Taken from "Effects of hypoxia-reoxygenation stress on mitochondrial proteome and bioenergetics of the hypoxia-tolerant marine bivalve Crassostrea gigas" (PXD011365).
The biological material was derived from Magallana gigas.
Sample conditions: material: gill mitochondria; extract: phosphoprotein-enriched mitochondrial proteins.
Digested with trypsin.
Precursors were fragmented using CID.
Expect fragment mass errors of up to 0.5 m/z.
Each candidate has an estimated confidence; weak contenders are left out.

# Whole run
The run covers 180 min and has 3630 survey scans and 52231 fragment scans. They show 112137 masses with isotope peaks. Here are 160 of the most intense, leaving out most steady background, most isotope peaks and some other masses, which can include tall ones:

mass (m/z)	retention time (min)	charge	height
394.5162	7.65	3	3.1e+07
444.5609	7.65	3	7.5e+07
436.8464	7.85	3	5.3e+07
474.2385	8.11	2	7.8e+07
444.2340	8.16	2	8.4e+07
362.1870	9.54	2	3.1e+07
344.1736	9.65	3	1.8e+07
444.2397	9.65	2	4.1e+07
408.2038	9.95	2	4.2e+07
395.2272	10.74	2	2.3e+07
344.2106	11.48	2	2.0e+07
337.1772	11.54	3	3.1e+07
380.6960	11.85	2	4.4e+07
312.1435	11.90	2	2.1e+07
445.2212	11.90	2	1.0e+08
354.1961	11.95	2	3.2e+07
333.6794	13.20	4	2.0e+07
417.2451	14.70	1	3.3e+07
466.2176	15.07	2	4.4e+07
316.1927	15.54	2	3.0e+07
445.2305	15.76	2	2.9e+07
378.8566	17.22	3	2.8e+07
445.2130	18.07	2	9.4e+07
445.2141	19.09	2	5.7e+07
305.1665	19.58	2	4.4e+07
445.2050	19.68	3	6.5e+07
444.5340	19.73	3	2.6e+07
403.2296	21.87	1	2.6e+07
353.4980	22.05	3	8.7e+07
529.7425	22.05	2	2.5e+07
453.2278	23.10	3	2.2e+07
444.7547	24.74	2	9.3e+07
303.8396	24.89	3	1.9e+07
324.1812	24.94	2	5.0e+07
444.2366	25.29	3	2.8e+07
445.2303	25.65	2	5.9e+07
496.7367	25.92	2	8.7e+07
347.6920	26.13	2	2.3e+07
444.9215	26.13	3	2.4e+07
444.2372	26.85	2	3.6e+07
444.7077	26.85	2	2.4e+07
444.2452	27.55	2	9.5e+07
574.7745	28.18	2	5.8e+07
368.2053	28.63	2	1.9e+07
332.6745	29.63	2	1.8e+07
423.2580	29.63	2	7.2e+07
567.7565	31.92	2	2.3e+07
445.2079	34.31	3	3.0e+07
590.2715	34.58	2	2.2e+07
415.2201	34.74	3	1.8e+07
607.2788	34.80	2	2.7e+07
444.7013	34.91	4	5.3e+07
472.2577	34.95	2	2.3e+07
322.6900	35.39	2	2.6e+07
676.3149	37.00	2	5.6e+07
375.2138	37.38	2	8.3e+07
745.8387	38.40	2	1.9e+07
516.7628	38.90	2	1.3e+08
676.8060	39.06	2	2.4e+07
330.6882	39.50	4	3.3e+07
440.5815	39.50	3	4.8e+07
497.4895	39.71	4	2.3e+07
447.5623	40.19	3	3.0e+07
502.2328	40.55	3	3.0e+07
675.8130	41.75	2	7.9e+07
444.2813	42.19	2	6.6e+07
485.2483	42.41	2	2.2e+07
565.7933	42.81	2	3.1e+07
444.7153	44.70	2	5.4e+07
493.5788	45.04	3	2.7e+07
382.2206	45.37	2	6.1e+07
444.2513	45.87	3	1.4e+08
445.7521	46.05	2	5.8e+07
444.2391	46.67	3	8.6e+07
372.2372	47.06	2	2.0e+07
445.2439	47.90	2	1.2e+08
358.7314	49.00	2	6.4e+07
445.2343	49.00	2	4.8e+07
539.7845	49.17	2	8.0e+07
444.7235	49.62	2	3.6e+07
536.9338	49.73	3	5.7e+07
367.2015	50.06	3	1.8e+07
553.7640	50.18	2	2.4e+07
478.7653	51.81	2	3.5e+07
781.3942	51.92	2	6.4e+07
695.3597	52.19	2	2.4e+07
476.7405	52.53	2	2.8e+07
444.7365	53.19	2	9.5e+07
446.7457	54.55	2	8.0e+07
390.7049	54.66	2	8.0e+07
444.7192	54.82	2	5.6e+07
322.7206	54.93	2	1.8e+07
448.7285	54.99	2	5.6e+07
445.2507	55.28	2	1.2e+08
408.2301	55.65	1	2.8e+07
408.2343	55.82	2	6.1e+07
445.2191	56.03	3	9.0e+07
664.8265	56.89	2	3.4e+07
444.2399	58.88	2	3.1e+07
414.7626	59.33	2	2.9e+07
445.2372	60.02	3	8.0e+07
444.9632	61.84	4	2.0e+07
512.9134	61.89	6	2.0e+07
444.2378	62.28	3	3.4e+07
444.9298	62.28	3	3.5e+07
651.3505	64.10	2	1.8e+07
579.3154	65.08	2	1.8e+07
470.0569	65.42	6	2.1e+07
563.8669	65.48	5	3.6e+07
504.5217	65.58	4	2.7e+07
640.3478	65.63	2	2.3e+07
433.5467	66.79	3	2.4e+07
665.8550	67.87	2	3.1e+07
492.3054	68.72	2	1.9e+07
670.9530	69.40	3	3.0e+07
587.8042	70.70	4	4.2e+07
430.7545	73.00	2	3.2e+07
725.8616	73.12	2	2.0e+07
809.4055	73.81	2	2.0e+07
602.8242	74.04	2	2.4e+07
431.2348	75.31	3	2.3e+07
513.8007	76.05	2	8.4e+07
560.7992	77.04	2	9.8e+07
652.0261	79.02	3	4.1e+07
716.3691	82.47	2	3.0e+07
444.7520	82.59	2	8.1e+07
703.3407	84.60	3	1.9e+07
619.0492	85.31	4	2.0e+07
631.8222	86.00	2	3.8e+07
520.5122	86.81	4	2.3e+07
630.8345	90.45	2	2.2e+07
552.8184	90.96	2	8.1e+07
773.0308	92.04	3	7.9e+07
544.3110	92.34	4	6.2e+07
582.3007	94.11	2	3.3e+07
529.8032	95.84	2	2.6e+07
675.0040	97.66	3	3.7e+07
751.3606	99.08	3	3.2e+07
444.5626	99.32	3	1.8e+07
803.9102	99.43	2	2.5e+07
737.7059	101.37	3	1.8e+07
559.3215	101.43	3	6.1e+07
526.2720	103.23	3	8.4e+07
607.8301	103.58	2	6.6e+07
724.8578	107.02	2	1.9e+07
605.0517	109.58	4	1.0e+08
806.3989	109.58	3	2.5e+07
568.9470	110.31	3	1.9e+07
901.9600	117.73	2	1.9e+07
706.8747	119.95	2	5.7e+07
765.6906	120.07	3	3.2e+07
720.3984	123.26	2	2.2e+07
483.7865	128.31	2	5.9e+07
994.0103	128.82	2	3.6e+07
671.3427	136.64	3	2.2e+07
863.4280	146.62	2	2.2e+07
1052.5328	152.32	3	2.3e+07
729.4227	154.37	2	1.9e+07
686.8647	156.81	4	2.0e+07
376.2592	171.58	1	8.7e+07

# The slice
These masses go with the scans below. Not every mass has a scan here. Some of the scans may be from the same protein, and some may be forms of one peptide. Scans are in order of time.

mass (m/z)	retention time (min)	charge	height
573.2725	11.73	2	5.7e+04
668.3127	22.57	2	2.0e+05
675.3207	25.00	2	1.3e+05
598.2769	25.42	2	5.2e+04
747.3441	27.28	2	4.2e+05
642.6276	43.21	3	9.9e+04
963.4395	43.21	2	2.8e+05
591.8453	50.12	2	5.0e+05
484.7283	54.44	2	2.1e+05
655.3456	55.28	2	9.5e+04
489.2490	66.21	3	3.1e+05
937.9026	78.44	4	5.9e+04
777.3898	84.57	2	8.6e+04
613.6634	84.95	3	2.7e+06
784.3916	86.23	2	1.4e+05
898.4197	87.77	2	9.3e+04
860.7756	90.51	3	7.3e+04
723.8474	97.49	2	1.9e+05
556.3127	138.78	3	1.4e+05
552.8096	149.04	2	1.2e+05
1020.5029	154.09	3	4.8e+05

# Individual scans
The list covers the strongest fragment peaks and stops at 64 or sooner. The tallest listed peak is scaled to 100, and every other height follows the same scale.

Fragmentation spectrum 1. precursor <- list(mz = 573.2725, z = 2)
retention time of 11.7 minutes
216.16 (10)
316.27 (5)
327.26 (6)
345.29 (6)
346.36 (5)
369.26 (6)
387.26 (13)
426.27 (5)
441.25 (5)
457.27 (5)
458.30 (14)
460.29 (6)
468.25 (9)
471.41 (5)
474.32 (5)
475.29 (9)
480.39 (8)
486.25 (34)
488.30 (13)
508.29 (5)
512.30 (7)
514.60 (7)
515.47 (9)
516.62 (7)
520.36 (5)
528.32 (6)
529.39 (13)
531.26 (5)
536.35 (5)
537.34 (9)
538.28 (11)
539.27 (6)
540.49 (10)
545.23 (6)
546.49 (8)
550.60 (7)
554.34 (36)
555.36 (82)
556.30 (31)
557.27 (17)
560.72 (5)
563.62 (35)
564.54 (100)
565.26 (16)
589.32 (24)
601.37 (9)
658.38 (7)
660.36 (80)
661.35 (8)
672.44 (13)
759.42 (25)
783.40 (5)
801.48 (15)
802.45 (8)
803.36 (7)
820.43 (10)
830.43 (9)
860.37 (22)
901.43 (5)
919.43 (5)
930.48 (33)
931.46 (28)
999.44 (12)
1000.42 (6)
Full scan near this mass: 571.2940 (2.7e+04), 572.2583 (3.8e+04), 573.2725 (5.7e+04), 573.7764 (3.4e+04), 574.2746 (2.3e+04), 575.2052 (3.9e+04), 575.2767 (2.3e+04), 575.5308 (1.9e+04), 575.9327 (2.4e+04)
Ion assignments: b3 316.27; b4-H2O 369.26; b4 387.26; y4-H2O 457.27; y4-NH3 or a5 458.30; b5-H2O 468.25; y4 475.29; y9^2+ 480.39; b5 486.25; prec-H2O^2+ 564.54; y5 589.32; y6 660.36; y6 isotope 661.35; y7 759.42; b8-NH3 783.40; y8 830.43; b10 999.44; b10 isotope 1000.42
Sequence: ADEAVANEQAK, almost certain
Protein: Dynein axonemal heavy chain 12 (A0A8W8L293, Magallana gigas)

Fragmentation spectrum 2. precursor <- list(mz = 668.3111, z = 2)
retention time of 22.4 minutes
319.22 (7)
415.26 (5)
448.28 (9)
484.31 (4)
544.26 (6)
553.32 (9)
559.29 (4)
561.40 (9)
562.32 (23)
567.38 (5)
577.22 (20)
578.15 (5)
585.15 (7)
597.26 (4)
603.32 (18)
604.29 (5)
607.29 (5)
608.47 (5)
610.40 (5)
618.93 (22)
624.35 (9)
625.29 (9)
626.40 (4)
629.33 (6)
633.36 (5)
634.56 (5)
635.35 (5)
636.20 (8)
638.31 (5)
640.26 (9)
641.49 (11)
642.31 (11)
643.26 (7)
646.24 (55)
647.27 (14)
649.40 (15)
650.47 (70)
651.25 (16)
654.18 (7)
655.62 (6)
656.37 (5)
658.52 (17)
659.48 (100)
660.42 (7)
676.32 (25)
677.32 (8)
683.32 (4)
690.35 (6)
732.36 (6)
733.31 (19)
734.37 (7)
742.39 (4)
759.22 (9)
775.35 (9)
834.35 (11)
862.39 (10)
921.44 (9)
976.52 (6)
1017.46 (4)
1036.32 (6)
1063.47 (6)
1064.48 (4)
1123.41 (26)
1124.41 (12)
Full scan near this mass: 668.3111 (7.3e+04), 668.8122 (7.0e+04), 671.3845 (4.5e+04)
Ion assignments: b4 415.26; b5-H2O 484.31; y10-H2O^2+ 553.32; y10^2+ 562.32; b6 603.32; b6 isotope 604.29; y11^2+ 618.93; y5-NH3 629.33; y5 646.24; y5 isotope 647.27; prec-H2O^2+ 659.48; b7 690.35; y6 733.31; y6 isotope 734.37; y7 834.35; y8 921.44; y10 1123.41; y10 isotope 1124.41
Sequence: VLSDSTSPC[Carbamidomethyl]QNK, almost certain
Protein: receptor protein-tyrosine kinase (EGFR, A0A059PB47, Magallana gigas)

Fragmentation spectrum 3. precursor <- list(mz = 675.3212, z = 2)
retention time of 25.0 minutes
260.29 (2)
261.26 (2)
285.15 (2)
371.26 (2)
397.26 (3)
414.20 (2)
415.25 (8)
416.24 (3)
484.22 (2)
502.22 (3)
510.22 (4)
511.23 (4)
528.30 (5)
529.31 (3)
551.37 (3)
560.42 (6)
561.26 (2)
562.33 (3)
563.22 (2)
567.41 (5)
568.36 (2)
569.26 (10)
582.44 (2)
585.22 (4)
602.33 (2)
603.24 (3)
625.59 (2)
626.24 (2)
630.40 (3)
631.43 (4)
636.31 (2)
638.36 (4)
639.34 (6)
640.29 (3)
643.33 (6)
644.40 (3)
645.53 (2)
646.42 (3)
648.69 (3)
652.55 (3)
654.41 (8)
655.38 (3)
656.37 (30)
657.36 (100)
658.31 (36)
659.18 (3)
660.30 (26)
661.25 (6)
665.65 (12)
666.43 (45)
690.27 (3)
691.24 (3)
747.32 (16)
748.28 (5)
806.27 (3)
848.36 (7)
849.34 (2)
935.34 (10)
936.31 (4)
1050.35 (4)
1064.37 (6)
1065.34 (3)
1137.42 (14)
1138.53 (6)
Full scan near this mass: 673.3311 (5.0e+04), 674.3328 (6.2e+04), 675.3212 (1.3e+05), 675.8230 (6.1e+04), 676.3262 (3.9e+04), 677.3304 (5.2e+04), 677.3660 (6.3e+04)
Compared with scan 2, this peptide measures about 14.02 Da heavier. The peaks in common include scan 2's b4, b6 and b7. Moved by the same mass: scan 2's y5 to 660.30, y6 to 747.32, y7 to 848.36, y8 to 935.34, y10 to 1137.42.
Ion assignments: y2 261.26; y3-H2O 371.26; b4-H2O 397.26; b4 415.25; b4 isotope 416.24; b5-H2O 484.22; b5 502.22; y4 563.22; y10^2+ 569.26; b6-H2O 585.22; b6 603.24; y5-NH3 643.33; y5-NH3 isotope 644.40; y5 660.30; y5 isotope 661.25; prec-H2O^2+ 666.43; b7 690.27; y6 747.32; y6 isotope 748.28; y7 848.36; y7 isotope 849.34; y8 935.34; y8 isotope 936.31; y9 1050.35; y10 1137.42; y10 isotope 1138.53
Sequence: VLSDSTSPC[Propionamide]QNK, more likely than not
Protein: receptor protein-tyrosine kinase (EGFR, A0A059PB47, Magallana gigas), if the peptide is right

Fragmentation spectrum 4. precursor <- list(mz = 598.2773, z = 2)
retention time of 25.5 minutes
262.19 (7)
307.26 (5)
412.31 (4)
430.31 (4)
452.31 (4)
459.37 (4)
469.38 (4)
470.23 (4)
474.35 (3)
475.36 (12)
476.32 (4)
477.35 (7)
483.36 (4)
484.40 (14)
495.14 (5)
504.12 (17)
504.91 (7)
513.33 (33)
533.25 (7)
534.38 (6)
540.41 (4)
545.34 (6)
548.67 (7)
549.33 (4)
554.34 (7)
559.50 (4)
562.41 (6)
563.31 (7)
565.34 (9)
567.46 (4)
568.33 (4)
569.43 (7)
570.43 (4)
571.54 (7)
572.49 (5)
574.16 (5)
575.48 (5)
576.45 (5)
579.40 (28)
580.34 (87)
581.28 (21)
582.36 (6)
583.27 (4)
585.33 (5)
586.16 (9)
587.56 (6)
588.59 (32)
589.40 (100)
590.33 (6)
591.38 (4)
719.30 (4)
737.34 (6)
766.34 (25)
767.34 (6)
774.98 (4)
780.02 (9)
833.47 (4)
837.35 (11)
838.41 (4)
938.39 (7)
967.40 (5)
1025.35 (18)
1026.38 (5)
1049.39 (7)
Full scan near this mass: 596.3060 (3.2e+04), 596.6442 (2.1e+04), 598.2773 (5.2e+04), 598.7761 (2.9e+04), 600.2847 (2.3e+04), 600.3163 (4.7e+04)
Ion assignments: y2 307.26; b5 430.31; y4 477.35; y9-H2O^2+ 504.12; y9^2+ 513.33; prec-H2O^2+ 589.40; b7 719.30; y6 766.34; y6 isotope 767.34; y7 837.35; y7 isotope 838.41; y8 938.39; y9 1025.35; y9 isotope 1026.38; b10 1049.39
Sequence: VASTAC[Carbamidomethyl]EGLC[Carbamidomethyl]K, almost certain
Protein: Dynein axonemal heavy chain 12 (A0A8W8L293, Magallana gigas)

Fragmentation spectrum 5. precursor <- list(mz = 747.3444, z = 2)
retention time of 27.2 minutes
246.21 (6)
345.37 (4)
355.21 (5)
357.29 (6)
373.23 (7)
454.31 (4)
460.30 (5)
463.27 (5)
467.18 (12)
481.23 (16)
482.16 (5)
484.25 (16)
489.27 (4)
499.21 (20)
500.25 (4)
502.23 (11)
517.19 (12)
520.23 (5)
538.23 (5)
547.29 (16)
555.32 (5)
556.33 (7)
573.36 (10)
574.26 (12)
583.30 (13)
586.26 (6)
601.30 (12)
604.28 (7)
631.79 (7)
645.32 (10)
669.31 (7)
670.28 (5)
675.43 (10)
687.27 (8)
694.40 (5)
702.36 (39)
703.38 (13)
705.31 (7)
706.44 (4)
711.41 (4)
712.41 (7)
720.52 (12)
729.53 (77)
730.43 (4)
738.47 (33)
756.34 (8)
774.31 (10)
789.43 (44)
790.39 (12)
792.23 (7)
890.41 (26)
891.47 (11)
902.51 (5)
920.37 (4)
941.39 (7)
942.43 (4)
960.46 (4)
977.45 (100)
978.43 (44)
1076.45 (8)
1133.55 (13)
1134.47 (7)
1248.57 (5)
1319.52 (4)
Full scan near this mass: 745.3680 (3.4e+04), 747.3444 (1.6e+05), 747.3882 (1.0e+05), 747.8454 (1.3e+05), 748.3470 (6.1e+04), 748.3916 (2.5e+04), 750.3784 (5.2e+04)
Ion assignments: y2 246.21; y4 460.30; b6-H2O 499.21; b6-H2O isotope 500.25; b6 517.19; y5-H2O 556.33; y5 574.26; b7-H2O 586.26; b7 604.28; y13^2+ 631.79; y6 645.32; y14^2+ 675.43; b8-H2O 687.27; y7 702.36; y7 isotope 703.38; b8 705.31; b8 isotope 706.44; prec-H2O^2+ 738.47; b9-H2O 774.31; y8 789.43; y8 isotope 790.39; b9 792.23; y9 890.41; y9 isotope 891.47; b11-H2O 902.51; b11 920.37; y10-NH3 960.46; y10 977.45; y10 isotope 978.43; y11 1076.45; y12 1133.55; y12 isotope 1134.47; b14 1248.57; b15 1319.52
Sequence: GSSEGVSTSGANDVAR, almost certain
Protein: a variant or close relative of receptor protein-tyrosine kinase (EGFR, A0A059PB47, Magallana gigas)

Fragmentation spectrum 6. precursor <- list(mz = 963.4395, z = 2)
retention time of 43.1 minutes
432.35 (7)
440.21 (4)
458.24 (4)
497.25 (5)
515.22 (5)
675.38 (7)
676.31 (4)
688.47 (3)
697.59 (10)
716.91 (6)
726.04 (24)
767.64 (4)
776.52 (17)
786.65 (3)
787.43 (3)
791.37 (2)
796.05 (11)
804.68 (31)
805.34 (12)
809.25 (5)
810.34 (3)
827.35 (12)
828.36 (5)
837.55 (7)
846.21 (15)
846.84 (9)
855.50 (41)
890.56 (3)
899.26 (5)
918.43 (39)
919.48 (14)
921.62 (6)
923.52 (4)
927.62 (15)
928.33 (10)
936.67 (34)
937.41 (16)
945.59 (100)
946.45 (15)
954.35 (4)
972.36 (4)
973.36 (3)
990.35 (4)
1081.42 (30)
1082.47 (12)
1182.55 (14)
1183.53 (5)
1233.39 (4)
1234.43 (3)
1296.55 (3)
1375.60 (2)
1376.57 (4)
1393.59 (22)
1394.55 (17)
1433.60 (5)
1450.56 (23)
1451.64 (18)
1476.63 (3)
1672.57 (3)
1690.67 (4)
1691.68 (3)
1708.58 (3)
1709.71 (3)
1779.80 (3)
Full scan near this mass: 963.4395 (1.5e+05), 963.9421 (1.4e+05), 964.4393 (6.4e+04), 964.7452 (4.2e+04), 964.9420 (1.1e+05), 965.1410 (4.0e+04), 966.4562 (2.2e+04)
Ion assignments: y4 432.35; b5-H2O 458.24; b6-H2O 515.22; y6 675.38; y6 isotope 676.31; y12^2+ 697.59; y13^2+ 726.04; y14^2+ 776.52; y15-H2O^2+ 796.05; y15^2+ 804.68; b9-H2O 827.35; y16-H2O^2+ or y16-NH3^2+ 846.84; y16^2+ 855.50; y8 918.43; y8 isotope 919.48; prec-H2O^2+ 954.35; b10-H2O 990.35; y9 1081.42; y9 isotope 1082.47; y10 1182.55; y10 isotope 1183.53; b12-H2O 1233.39; y11 1296.55; y12-H2O 1375.60; y12-NH3 1376.57; y12 1393.59; y12 isotope 1394.55; y13-NH3 1433.60; y13 1450.56; y13 isotope 1451.64; b14-H2O 1476.63; b16-H2O 1690.67; b16 1708.58
Sequence: ESTGTGPNTYNENETIAK, almost certain
Protein: Vacuolar protein sorting-associated protein 26B (A0A8W8NGI4, Magallana gigas)

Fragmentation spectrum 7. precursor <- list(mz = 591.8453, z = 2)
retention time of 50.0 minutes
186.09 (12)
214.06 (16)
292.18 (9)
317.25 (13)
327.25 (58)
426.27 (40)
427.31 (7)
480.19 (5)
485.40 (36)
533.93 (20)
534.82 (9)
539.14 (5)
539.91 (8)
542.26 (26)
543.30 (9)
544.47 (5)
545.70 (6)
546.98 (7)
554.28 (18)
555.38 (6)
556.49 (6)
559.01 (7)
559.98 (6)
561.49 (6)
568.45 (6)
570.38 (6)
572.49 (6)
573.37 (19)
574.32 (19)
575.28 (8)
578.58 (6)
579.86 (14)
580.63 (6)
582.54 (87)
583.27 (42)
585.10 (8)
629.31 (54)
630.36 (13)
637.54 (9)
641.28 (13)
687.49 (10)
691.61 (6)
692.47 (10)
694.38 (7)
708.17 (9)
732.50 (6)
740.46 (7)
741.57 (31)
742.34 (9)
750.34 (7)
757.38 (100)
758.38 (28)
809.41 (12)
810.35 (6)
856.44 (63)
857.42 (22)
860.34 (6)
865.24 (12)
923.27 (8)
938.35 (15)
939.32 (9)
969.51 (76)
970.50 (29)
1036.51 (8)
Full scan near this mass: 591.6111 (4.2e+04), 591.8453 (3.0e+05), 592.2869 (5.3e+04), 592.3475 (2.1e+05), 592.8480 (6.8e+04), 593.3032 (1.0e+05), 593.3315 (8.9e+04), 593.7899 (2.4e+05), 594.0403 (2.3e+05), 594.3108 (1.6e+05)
Ion assignments: a2 186.09; b2 214.06; b3 327.25; b4 426.27; y9^2+ 485.40; y5 542.26; y5 isotope 543.30; b5 554.28; b5 isotope 555.38; prec-H2O^2+ 582.54; y6 629.31; y6 isotope 630.36; b6 641.28; y7-NH3 740.46; y7 757.38; y7 isotope 758.38; y8 856.44; y8 isotope 857.42; y9 969.51; y9 isotope 970.50; b10 1036.51
Sequence: NVLVQSPGQIK, almost certain
Protein: receptor protein-tyrosine kinase (EGFR, A0A059PB47, Magallana gigas)

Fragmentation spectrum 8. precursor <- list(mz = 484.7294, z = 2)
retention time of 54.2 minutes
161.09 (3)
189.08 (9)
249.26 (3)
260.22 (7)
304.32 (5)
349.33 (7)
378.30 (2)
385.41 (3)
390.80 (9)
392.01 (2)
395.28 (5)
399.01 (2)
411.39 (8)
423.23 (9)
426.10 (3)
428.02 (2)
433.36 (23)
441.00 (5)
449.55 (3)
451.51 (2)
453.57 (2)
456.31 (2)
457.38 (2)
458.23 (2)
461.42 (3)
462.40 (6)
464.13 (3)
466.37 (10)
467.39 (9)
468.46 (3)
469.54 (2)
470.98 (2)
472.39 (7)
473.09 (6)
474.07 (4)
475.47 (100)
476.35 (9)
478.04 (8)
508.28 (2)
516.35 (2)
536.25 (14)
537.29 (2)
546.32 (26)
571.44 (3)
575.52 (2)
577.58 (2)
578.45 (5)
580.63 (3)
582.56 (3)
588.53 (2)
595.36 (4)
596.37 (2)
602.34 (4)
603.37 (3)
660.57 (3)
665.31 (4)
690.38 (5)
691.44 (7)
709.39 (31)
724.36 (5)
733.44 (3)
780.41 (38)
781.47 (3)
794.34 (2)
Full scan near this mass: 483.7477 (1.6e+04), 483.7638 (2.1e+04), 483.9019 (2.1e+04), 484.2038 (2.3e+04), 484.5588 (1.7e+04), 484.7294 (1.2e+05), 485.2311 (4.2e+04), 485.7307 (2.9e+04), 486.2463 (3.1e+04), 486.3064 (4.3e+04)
Ion assignments: a2 161.09; b2 189.08; b3 260.22; y2 304.32; y6^2+ 390.80; b4 423.23; y3 433.36; prec-H2O^2+ 475.47; b5 536.25; b5 isotope 537.29; y4 546.32; b6 665.31; y5-H2O 691.44; y5 709.39; y6 780.41; y6 isotope 781.47; b7 794.34
Sequence: GMAYLEER, almost certain
Protein: receptor protein-tyrosine kinase (EGFR, A0A059PB47, Magallana gigas)

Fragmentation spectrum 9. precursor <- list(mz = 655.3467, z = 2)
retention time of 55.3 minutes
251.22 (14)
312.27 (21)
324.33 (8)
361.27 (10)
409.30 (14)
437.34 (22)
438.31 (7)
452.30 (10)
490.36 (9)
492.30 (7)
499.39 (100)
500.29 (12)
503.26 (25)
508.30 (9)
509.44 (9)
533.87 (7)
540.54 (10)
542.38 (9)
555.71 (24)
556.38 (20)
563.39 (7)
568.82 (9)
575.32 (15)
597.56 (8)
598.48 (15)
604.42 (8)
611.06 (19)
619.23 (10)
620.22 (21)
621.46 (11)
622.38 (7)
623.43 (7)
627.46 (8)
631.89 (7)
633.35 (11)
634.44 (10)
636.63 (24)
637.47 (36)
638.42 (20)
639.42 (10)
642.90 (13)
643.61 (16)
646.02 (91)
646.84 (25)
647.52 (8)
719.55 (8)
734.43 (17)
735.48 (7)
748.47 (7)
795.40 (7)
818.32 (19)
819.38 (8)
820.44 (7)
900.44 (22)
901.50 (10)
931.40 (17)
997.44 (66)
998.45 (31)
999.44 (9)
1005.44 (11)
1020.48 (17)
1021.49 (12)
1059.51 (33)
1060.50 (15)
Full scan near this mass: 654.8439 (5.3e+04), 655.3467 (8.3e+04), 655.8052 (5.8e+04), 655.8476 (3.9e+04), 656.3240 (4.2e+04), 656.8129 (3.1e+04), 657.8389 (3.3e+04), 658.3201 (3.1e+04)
Ion assignments: b2 251.22; b3-H2O 361.27; y4 490.36; b4 492.30; b5 563.39; y5 619.23; prec-H2O^2+ 646.02; y7 818.32; y7 isotope 819.38; y8 931.40; b9 1020.48; b9 isotope 1021.49; y9 1059.51; y9 isotope 1060.50
Sequence: HLQIAQELSDR, almost certain
Protein: G-protein-signaling modulator 2 (CGI_10024438, K1RFG0, Magallana gigas)

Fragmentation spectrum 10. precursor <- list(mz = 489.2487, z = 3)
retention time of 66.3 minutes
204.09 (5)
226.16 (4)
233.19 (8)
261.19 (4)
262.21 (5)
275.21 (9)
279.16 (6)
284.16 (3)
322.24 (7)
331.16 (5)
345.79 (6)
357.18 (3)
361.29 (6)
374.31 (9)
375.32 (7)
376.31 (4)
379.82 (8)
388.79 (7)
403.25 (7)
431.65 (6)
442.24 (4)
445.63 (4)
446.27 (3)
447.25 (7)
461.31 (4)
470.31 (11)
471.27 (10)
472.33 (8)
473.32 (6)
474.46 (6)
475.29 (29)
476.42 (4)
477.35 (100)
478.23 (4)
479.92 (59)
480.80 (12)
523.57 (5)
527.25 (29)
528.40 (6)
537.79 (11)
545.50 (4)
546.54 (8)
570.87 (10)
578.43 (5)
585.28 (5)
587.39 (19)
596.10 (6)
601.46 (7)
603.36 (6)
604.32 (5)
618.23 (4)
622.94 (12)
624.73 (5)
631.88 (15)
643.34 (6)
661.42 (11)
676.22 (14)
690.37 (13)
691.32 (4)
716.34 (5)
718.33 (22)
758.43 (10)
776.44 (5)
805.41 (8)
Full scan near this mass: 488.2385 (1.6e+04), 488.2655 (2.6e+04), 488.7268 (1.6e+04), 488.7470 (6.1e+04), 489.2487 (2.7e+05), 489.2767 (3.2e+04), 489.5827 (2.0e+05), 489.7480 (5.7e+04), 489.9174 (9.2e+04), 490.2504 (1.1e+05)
Ion assignments: y2 204.09; b2-H2O 233.19; y3 275.21; y7^2+ 331.16; y4-NH3 357.18; y4 374.31; y8^2+ 388.79; b6^2+ 403.25; y9^2+ 470.31; y5 475.29; y5 isotope 476.42; b4 527.25; b4 isotope 528.40; b9-H2O^2+ 537.79; b10-H2O^2+ or y6-NH3 587.39; b11-H2O^2+ 622.94; b11^2+ 631.88; y7 661.42; b5 690.37; b5 isotope 691.32; y8-H2O 758.43; y8 776.44; b6 805.41
Sequence: HLLYYDGETVAGK, almost certain
Protein: Vacuolar protein sorting-associated protein 26B (A0A8W8NGI4, Magallana gigas)

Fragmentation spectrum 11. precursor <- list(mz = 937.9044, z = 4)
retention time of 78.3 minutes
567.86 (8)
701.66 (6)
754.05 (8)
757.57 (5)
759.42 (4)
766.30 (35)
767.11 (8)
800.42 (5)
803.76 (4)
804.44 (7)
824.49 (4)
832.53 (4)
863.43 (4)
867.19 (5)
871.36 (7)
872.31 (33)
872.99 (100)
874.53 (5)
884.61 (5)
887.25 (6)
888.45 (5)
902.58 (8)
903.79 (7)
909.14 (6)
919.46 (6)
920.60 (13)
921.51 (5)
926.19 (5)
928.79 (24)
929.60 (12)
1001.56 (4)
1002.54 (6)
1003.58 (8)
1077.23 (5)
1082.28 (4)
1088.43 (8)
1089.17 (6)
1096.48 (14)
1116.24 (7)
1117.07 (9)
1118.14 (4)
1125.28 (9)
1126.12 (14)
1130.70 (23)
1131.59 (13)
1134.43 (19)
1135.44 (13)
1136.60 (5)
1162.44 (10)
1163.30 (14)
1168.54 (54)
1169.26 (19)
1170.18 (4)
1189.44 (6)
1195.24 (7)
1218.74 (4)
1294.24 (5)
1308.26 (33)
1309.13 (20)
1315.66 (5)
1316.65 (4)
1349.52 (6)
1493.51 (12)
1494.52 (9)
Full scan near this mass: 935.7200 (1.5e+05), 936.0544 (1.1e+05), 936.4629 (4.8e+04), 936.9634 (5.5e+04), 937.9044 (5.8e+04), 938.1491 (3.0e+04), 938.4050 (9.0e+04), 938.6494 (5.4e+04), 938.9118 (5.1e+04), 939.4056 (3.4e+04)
Ion assignments: nothing assigned
Sequence: none found

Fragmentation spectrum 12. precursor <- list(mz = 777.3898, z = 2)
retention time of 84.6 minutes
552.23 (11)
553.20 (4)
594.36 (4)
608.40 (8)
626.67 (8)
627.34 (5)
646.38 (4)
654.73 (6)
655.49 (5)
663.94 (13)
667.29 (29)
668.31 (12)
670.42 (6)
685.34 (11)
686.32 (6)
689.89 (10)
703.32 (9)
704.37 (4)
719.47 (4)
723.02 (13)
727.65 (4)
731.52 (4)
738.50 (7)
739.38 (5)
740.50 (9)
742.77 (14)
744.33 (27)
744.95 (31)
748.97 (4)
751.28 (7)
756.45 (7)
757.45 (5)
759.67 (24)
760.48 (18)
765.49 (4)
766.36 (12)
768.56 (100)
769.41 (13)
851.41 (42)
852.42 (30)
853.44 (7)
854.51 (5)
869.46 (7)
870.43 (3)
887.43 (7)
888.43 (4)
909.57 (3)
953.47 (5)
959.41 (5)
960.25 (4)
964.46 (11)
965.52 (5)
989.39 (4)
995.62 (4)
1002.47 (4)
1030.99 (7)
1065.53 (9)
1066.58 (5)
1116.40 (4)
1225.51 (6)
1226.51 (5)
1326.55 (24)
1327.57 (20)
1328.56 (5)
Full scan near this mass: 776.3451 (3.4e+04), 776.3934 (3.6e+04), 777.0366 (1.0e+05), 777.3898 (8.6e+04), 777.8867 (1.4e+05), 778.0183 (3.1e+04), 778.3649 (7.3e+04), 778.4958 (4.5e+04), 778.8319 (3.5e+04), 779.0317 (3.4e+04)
Ion assignments: y5 552.23; y5 isotope 553.20; y12^2+ 663.94; y6 667.29; y6 isotope 668.31; b6-H2O 685.34; b6 703.32; b6 isotope 704.37; prec-H2O^2+ 768.56; y8 851.41; b8-H2O 869.46; b8 887.43; b8 isotope 888.43; y9 964.46; y9 isotope 965.52; b9 1002.47; y10 1065.53; y10 isotope 1066.58; y11 1225.51; y11 isotope 1226.51; y12 1326.55; y12 isotope 1327.57
Sequence: VQTC[Carbamidomethyl]TIALDFNSGK, highly likely
Protein: Inactive hydroxysteroid dehydrogenase-like protein 1 (CGI_10001310, K1PEM6, Magallana gigas)

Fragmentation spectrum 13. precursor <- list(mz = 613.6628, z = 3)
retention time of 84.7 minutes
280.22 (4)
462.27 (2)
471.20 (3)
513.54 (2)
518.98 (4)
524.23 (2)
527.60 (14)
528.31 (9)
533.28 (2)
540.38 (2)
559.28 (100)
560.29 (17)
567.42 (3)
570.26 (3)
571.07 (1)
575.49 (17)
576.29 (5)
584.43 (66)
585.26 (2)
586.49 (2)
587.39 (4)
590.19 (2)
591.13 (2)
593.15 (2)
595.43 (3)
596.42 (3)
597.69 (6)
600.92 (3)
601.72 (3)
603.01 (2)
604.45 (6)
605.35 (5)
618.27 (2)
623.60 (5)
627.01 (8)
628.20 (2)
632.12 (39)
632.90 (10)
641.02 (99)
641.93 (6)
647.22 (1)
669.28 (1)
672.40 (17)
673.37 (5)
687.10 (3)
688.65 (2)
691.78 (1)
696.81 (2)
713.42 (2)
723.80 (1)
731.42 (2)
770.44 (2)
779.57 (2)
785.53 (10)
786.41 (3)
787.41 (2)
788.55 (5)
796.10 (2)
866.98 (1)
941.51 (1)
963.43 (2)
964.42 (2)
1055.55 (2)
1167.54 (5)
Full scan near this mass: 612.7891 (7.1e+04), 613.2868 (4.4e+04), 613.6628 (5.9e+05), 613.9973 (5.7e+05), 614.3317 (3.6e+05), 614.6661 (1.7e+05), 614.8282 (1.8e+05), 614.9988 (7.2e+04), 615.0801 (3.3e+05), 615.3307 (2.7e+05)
Ion assignments: y5^2+ 280.22; b9^2+ 471.20; b10^2+ 527.60; y5 559.28; y5 isotope 560.29; b11-H2O^2+ or y11-NH3^2+ 575.49; b12-H2O^2+ 632.12; b12^2+ 641.02; y6 672.40; b6 673.37; y7 785.53; y7 isotope 786.41; b9 941.51; b11 1167.54
Sequence: FSHTLSNPGLLIPSAER, almost certain
Protein: Inactive hydroxysteroid dehydrogenase-like protein 1 (CGI_10001310, K1PEM6, Magallana gigas)

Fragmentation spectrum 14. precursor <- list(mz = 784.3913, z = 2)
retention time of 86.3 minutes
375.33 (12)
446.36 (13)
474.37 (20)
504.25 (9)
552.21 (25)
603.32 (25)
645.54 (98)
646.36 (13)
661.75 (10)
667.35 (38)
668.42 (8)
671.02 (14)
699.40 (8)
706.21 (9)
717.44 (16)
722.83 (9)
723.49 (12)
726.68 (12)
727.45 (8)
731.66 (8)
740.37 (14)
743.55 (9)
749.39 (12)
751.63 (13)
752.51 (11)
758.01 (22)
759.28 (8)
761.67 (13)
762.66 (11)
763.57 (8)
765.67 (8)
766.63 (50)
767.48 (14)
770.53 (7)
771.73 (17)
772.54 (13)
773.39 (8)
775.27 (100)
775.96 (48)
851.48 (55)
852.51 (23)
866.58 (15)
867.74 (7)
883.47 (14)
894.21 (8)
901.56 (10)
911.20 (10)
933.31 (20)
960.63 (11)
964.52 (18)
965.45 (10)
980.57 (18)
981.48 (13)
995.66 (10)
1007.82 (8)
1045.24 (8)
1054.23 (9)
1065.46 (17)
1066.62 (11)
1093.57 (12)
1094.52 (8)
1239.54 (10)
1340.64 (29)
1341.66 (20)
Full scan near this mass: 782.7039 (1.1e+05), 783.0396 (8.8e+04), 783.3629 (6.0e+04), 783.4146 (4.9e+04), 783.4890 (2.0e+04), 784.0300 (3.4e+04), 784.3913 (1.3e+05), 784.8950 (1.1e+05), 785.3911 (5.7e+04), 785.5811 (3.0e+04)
Against scan 12, the neutral mass is about 14.00 Da heavier. Recurring here: that scan's y5, y6, y8, y9 and y10. Shifted by that mass, divided by the ion's charge: that scan's b6 to 717.44, b8 to 901.56, y11 to 1239.54, y12 to 1340.64, y12^2+ to 671.02.
Ion assignments: y5 552.21; y6 667.35; y6 isotope 668.42; y12^2+ 671.02; b6-H2O 699.40; b6 717.44; b7-H2O 770.53; prec-H2O^2+ 775.27; y8 851.48; y8 isotope 852.51; b8-H2O 883.47; b8 901.56; y9 964.52; y9 isotope 965.45; y10 1065.46; y10 isotope 1066.62; y11 1239.54; y12 1340.64; y12 isotope 1341.66
Sequence: VQTC[Propionamide]TIALDFNSGK, highly likely
Protein: Inactive hydroxysteroid dehydrogenase-like protein 1 (CGI_10001310, K1PEM6, Magallana gigas)

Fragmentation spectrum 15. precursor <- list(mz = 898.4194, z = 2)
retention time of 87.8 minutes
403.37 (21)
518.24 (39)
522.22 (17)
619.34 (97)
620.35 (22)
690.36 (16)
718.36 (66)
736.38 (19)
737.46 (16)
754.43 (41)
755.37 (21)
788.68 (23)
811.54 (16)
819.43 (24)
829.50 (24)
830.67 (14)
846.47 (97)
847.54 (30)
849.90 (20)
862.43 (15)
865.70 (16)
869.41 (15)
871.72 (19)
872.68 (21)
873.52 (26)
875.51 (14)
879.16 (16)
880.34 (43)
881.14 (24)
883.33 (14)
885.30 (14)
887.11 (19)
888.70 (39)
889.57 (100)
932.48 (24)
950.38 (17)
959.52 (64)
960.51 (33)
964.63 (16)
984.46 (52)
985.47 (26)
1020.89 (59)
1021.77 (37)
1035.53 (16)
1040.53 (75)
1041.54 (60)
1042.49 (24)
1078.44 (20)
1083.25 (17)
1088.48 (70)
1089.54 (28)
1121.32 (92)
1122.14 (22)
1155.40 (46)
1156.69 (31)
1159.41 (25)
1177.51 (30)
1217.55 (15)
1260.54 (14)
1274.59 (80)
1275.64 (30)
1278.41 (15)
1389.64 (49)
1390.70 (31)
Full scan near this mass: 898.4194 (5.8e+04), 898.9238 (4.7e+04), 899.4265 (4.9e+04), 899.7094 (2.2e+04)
Ion assignments: y3 403.37; y4 518.24; b5 522.22; y5 619.34; y5 isotope 620.35; b7-H2O 690.36; y6 718.36; y7 846.47; y7 isotope 847.54; prec-H2O^2+ 889.57; b9-H2O 932.48; b9 950.38; y8 959.52; y8 isotope 960.51; b10 1078.44; y9 1088.48; y9 isotope 1089.54; b11 1177.51; y10 1217.55; b12-H2O 1260.54; y11 1274.59; y11 isotope 1275.64; y12 1389.64; y12 isotope 1390.70
Sequence: YGSVDGEEIQVTDIDR, almost certain
Protein: TBC1 domain family member 23 (A0A8W8KTU4, Magallana gigas)

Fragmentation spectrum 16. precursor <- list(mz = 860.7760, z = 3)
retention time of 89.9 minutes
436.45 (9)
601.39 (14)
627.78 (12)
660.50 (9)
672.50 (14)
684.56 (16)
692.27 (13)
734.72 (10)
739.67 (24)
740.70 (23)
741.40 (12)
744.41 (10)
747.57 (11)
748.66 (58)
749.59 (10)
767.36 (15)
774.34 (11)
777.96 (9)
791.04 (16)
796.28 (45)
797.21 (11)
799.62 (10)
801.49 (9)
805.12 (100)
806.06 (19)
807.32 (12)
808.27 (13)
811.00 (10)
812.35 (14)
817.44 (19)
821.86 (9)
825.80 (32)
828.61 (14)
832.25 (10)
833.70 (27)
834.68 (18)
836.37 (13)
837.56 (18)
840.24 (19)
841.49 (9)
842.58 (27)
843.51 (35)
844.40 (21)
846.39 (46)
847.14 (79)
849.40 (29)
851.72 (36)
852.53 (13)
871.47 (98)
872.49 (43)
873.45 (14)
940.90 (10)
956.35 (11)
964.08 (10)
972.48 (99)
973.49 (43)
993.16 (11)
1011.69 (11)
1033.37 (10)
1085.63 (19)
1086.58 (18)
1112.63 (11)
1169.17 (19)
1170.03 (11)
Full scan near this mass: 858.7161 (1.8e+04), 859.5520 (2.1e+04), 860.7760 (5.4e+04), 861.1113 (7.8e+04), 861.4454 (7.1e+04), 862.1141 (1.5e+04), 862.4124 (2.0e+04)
Ion assignments: y6 660.50; b14^2+ 748.66; b7-NH3 767.36; y7 774.34; b15^2+ 805.12; y8 871.47; y8 isotope 872.49; y18^2+ 956.35; y9 972.48; y9 isotope 973.49; b19^2+ 1011.69; y10 1085.63; b22^2+ 1169.17
Sequence: KIPDESNTPSAIELITPNTSNNPK, almost certain
Protein: receptor protein-tyrosine kinase (EGFR, A0A059PB47, Magallana gigas)

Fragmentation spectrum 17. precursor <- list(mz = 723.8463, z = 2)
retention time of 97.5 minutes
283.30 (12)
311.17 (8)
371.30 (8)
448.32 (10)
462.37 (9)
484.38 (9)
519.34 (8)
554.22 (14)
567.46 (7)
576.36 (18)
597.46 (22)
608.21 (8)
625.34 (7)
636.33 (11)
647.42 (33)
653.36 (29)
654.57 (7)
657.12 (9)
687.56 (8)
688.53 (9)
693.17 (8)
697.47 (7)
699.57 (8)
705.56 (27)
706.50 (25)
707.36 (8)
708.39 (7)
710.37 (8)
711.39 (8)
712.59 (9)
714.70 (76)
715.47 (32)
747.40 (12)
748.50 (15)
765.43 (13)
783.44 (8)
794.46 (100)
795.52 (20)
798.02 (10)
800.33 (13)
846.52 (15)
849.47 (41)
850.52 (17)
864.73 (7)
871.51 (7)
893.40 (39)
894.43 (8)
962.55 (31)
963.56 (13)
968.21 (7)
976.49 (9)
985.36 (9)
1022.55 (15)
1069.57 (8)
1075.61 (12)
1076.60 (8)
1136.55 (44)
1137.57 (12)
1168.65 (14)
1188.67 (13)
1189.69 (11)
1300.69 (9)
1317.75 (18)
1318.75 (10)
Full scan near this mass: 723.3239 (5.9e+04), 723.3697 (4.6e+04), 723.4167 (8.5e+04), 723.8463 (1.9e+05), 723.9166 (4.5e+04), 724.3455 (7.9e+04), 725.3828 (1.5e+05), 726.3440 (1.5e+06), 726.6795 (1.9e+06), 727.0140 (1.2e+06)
Ion assignments: a2 283.30; b2 311.17; y4 462.37; b4 554.22; y5 576.36; a5 625.34; b5-NH3 636.33; y6 647.42; b5 653.36; prec-H2O^2+ 714.70; b6-NH3 783.44; y7 794.46; y7 isotope 795.52; b6 800.33; b7 871.51; y8 893.40; y8 isotope 894.43; b8 985.36; y9 1022.55; y10 1136.55; y10 isotope 1137.57; b10-NH3 1168.65; b11 1300.69
Sequence: YFNEVFANSIDK, almost certain
Protein: Choline/carnitine acyltransferase domain-containing protein (A0A8W8LL59, Magallana gigas)

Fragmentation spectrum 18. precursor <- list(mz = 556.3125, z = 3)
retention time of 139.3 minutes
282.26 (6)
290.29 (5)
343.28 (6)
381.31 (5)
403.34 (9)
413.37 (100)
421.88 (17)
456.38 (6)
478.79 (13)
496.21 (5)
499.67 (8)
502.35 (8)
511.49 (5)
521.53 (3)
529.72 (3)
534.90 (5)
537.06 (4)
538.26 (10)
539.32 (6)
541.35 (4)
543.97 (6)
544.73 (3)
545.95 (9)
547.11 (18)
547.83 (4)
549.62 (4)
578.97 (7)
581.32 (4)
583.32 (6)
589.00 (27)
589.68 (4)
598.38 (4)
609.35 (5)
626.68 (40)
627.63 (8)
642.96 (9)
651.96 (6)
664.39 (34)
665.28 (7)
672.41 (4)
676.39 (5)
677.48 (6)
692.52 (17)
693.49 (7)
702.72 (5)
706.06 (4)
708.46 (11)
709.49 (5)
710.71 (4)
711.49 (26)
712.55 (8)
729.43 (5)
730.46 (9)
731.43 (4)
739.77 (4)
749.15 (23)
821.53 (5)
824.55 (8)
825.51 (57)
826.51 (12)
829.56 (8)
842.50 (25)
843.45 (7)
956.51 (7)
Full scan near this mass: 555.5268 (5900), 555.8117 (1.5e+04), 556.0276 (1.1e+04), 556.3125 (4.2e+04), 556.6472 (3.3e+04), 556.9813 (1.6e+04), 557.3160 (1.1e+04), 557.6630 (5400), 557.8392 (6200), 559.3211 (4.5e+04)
Ion assignments: y7^2+ 413.37; b8^2+ 421.88; y8^2+ 478.79; b5 511.49; y10^2+ 578.97; b6 598.38; y11^2+ 642.96; y12^2+ 692.52; b7 711.49; b7 isotope 712.55; y13^2+ 749.15; y7 825.51; y7 isotope 826.51; b8 842.50; b8 isotope 843.45; y8 956.51
Sequence: GIIVQSLMPFYVATK, almost certain
Protein: Inactive hydroxysteroid dehydrogenase-like protein 1 (CGI_10001310, K1PEM6, Magallana gigas)

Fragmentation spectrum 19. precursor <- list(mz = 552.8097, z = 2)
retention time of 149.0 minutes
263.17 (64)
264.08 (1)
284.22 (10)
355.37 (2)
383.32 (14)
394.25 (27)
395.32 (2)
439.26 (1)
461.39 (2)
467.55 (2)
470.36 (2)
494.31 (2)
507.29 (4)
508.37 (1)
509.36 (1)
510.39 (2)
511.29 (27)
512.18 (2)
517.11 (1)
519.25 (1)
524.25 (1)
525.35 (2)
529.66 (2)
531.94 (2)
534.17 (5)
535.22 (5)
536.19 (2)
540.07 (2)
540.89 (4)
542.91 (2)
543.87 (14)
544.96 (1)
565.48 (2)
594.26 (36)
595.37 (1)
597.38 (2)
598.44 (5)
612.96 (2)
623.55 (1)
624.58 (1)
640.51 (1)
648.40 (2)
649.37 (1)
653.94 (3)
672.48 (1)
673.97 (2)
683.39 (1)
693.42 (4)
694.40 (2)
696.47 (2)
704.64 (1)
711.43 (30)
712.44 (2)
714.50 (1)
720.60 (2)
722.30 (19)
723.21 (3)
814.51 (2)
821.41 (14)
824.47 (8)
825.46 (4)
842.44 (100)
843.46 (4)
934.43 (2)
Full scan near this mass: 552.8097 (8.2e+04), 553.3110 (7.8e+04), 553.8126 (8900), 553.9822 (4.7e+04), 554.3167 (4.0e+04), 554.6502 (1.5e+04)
Relative to scan 18, the neutral mass is about 562.31 Da lighter. Recurring here: that scan's b5, b6, b7 and b8. Shifted by that mass: that scan's y7 to 263.17 (y2 here), y8 to 394.25 (y3 here).
Ion assignments: y2 263.17; b3 284.22; a4 355.37; b4 383.32; y3 394.25; y3 isotope 395.32; y4 507.29; y4 isotope 508.37; b5 511.29; b5 isotope 512.18; prec-H2O^2+ 543.87; y5 594.26; y5 isotope 595.37; b6 598.44; b7-H2O 693.42; b7 711.43; b7 isotope 712.44; y6 722.30; y6 isotope 723.21; a8 814.51; y7 821.41; b8-H2O 824.47; b8 842.44; b8 isotope 843.46
Sequence: GIIVQSLMPF, almost certain
Protein: Inactive hydroxysteroid dehydrogenase-like protein 1 (CGI_10001310, K1PEM6, Magallana gigas)

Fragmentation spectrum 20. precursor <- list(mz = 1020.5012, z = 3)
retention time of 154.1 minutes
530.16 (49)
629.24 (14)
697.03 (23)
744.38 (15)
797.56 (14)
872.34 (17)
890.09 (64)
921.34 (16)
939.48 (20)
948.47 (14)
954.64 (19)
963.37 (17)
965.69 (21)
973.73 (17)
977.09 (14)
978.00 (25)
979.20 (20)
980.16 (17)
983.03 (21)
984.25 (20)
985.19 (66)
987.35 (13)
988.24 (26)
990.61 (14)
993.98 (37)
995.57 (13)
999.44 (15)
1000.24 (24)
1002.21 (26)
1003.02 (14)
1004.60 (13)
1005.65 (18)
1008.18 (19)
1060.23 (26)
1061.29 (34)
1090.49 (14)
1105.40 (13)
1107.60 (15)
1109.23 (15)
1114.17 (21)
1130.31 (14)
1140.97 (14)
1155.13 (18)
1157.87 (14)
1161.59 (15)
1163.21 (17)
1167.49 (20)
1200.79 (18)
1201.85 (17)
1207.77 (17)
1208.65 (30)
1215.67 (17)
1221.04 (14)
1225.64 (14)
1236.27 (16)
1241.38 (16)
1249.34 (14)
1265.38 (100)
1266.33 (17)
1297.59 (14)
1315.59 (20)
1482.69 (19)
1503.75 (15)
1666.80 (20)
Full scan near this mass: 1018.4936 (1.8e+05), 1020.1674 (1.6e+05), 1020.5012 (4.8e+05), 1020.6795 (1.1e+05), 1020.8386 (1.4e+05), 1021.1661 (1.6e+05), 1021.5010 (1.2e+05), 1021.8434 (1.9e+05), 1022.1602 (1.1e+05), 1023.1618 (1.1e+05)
Ion assignments: y4 530.16; y5 629.24; y11^2+ 697.03; y6 744.38; b9-NH3 921.34; y15^2+ 983.03; y8-NH3 987.35; b10 995.57; y8 1004.60; y17^2+ 1061.29; b20^2+ 1157.87; y9 or y19^2+ 1167.49; b12-NH3 1208.65; b21^2+ or y20-H2O^2+ 1215.67; b12 1225.64; b22^2+ 1265.38; b14 1503.75; b15 1666.80
Sequence: EVGILVNNVGVMYDYPQYFLDVPEER with an M+1 precursor, highly likely
Protein: Inactive hydroxysteroid dehydrogenase-like protein 1 (CGI_10001310, K1PEM6, Magallana gigas)

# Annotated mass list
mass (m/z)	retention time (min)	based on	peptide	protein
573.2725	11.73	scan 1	ADEAVANEQAK	Dynein axonemal heavy chain 12 (A0A8W8L293)
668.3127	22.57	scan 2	VLSDSTSPC[Carbamidomethyl]QNK	EGFR
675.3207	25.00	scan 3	VLSDSTSPC[Propionamide]QNK (uncertain)	EGFR, if the peptide is right
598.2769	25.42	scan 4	VASTAC[Carbamidomethyl]EGLC[Carbamidomethyl]K	Dynein axonemal heavy chain 12 (A0A8W8L293)
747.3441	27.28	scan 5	GSSEGVSTSGANDVAR	a variant or close relative of EGFR
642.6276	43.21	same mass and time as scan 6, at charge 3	ESTGTGPNTYNENETIAK	Vacuolar protein sorting-associated protein 26B (A0A8W8NGI4)
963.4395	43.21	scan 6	ESTGTGPNTYNENETIAK	Vacuolar protein sorting-associated protein 26B (A0A8W8NGI4)
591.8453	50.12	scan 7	NVLVQSPGQIK	EGFR
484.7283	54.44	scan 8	GMAYLEER	EGFR
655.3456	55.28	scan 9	HLQIAQELSDR	G-protein-signaling modulator 2 (K1RFG0)
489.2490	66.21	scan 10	HLLYYDGETVAGK	Vacuolar protein sorting-associated protein 26B (A0A8W8NGI4)
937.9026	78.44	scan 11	unknown	-
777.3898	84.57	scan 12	VQTC[Carbamidomethyl]TIALDFNSGK	Inactive hydroxysteroid dehydrogenase-like protein 1 (K1PEM6)
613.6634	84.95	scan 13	FSHTLSNPGLLIPSAER	Inactive hydroxysteroid dehydrogenase-like protein 1 (K1PEM6)
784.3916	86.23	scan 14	VQTC[Propionamide]TIALDFNSGK	Inactive hydroxysteroid dehydrogenase-like protein 1 (K1PEM6)
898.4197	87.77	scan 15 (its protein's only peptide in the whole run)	YGSVDGEEIQVTDIDR	TBC1 domain family member 23 (A0A8W8KTU4) (rests on one peptide)
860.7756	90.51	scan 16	KIPDESNTPSAIELITPNTSNNPK	EGFR
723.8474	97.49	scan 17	YFNEVFANSIDK	Choline/carnitine acyltransferase domain-containing protein (A0A8W8LL59)
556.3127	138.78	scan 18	GIIVQSLMPFYVATK	Inactive hydroxysteroid dehydrogenase-like protein 1 (K1PEM6)
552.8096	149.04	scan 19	GIIVQSLMPF	Inactive hydroxysteroid dehydrogenase-like protein 1 (K1PEM6)
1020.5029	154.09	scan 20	EVGILVNNVGVMYDYPQYFLDVPEER with an M+1 precursor	Inactive hydroxysteroid dehydrogenase-like protein 1 (K1PEM6)

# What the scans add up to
- Scans 1 and 4: 2 peptides of Dynein axonemal heavy chain 12 (A0A8W8L293, Magallana gigas). These scans cover residues 2635-2645 and 2774-2784 of its 4015 residues.
- Scans 2, 5, 7, 8 and 16: 5 peptides of receptor protein-tyrosine kinase (EGFR, A0A059PB47, Magallana gigas) or of its close relatives. Scan 3 may belong here too.
- Scans 6 and 10: 2 peptides of Vacuolar protein sorting-associated protein 26B (A0A8W8NGI4, Magallana gigas). These scans cover residues 37-49 and 213-230 of its 337 residues.
- Scans 12, 13, 14, 18, 19 and 20: 5 peptides of Inactive hydroxysteroid dehydrogenase-like protein 1 (CGI_10001310, K1PEM6, Magallana gigas). These scans cover residues 179-192, 206-231, 302-316 and 320-336 of its 410 residues.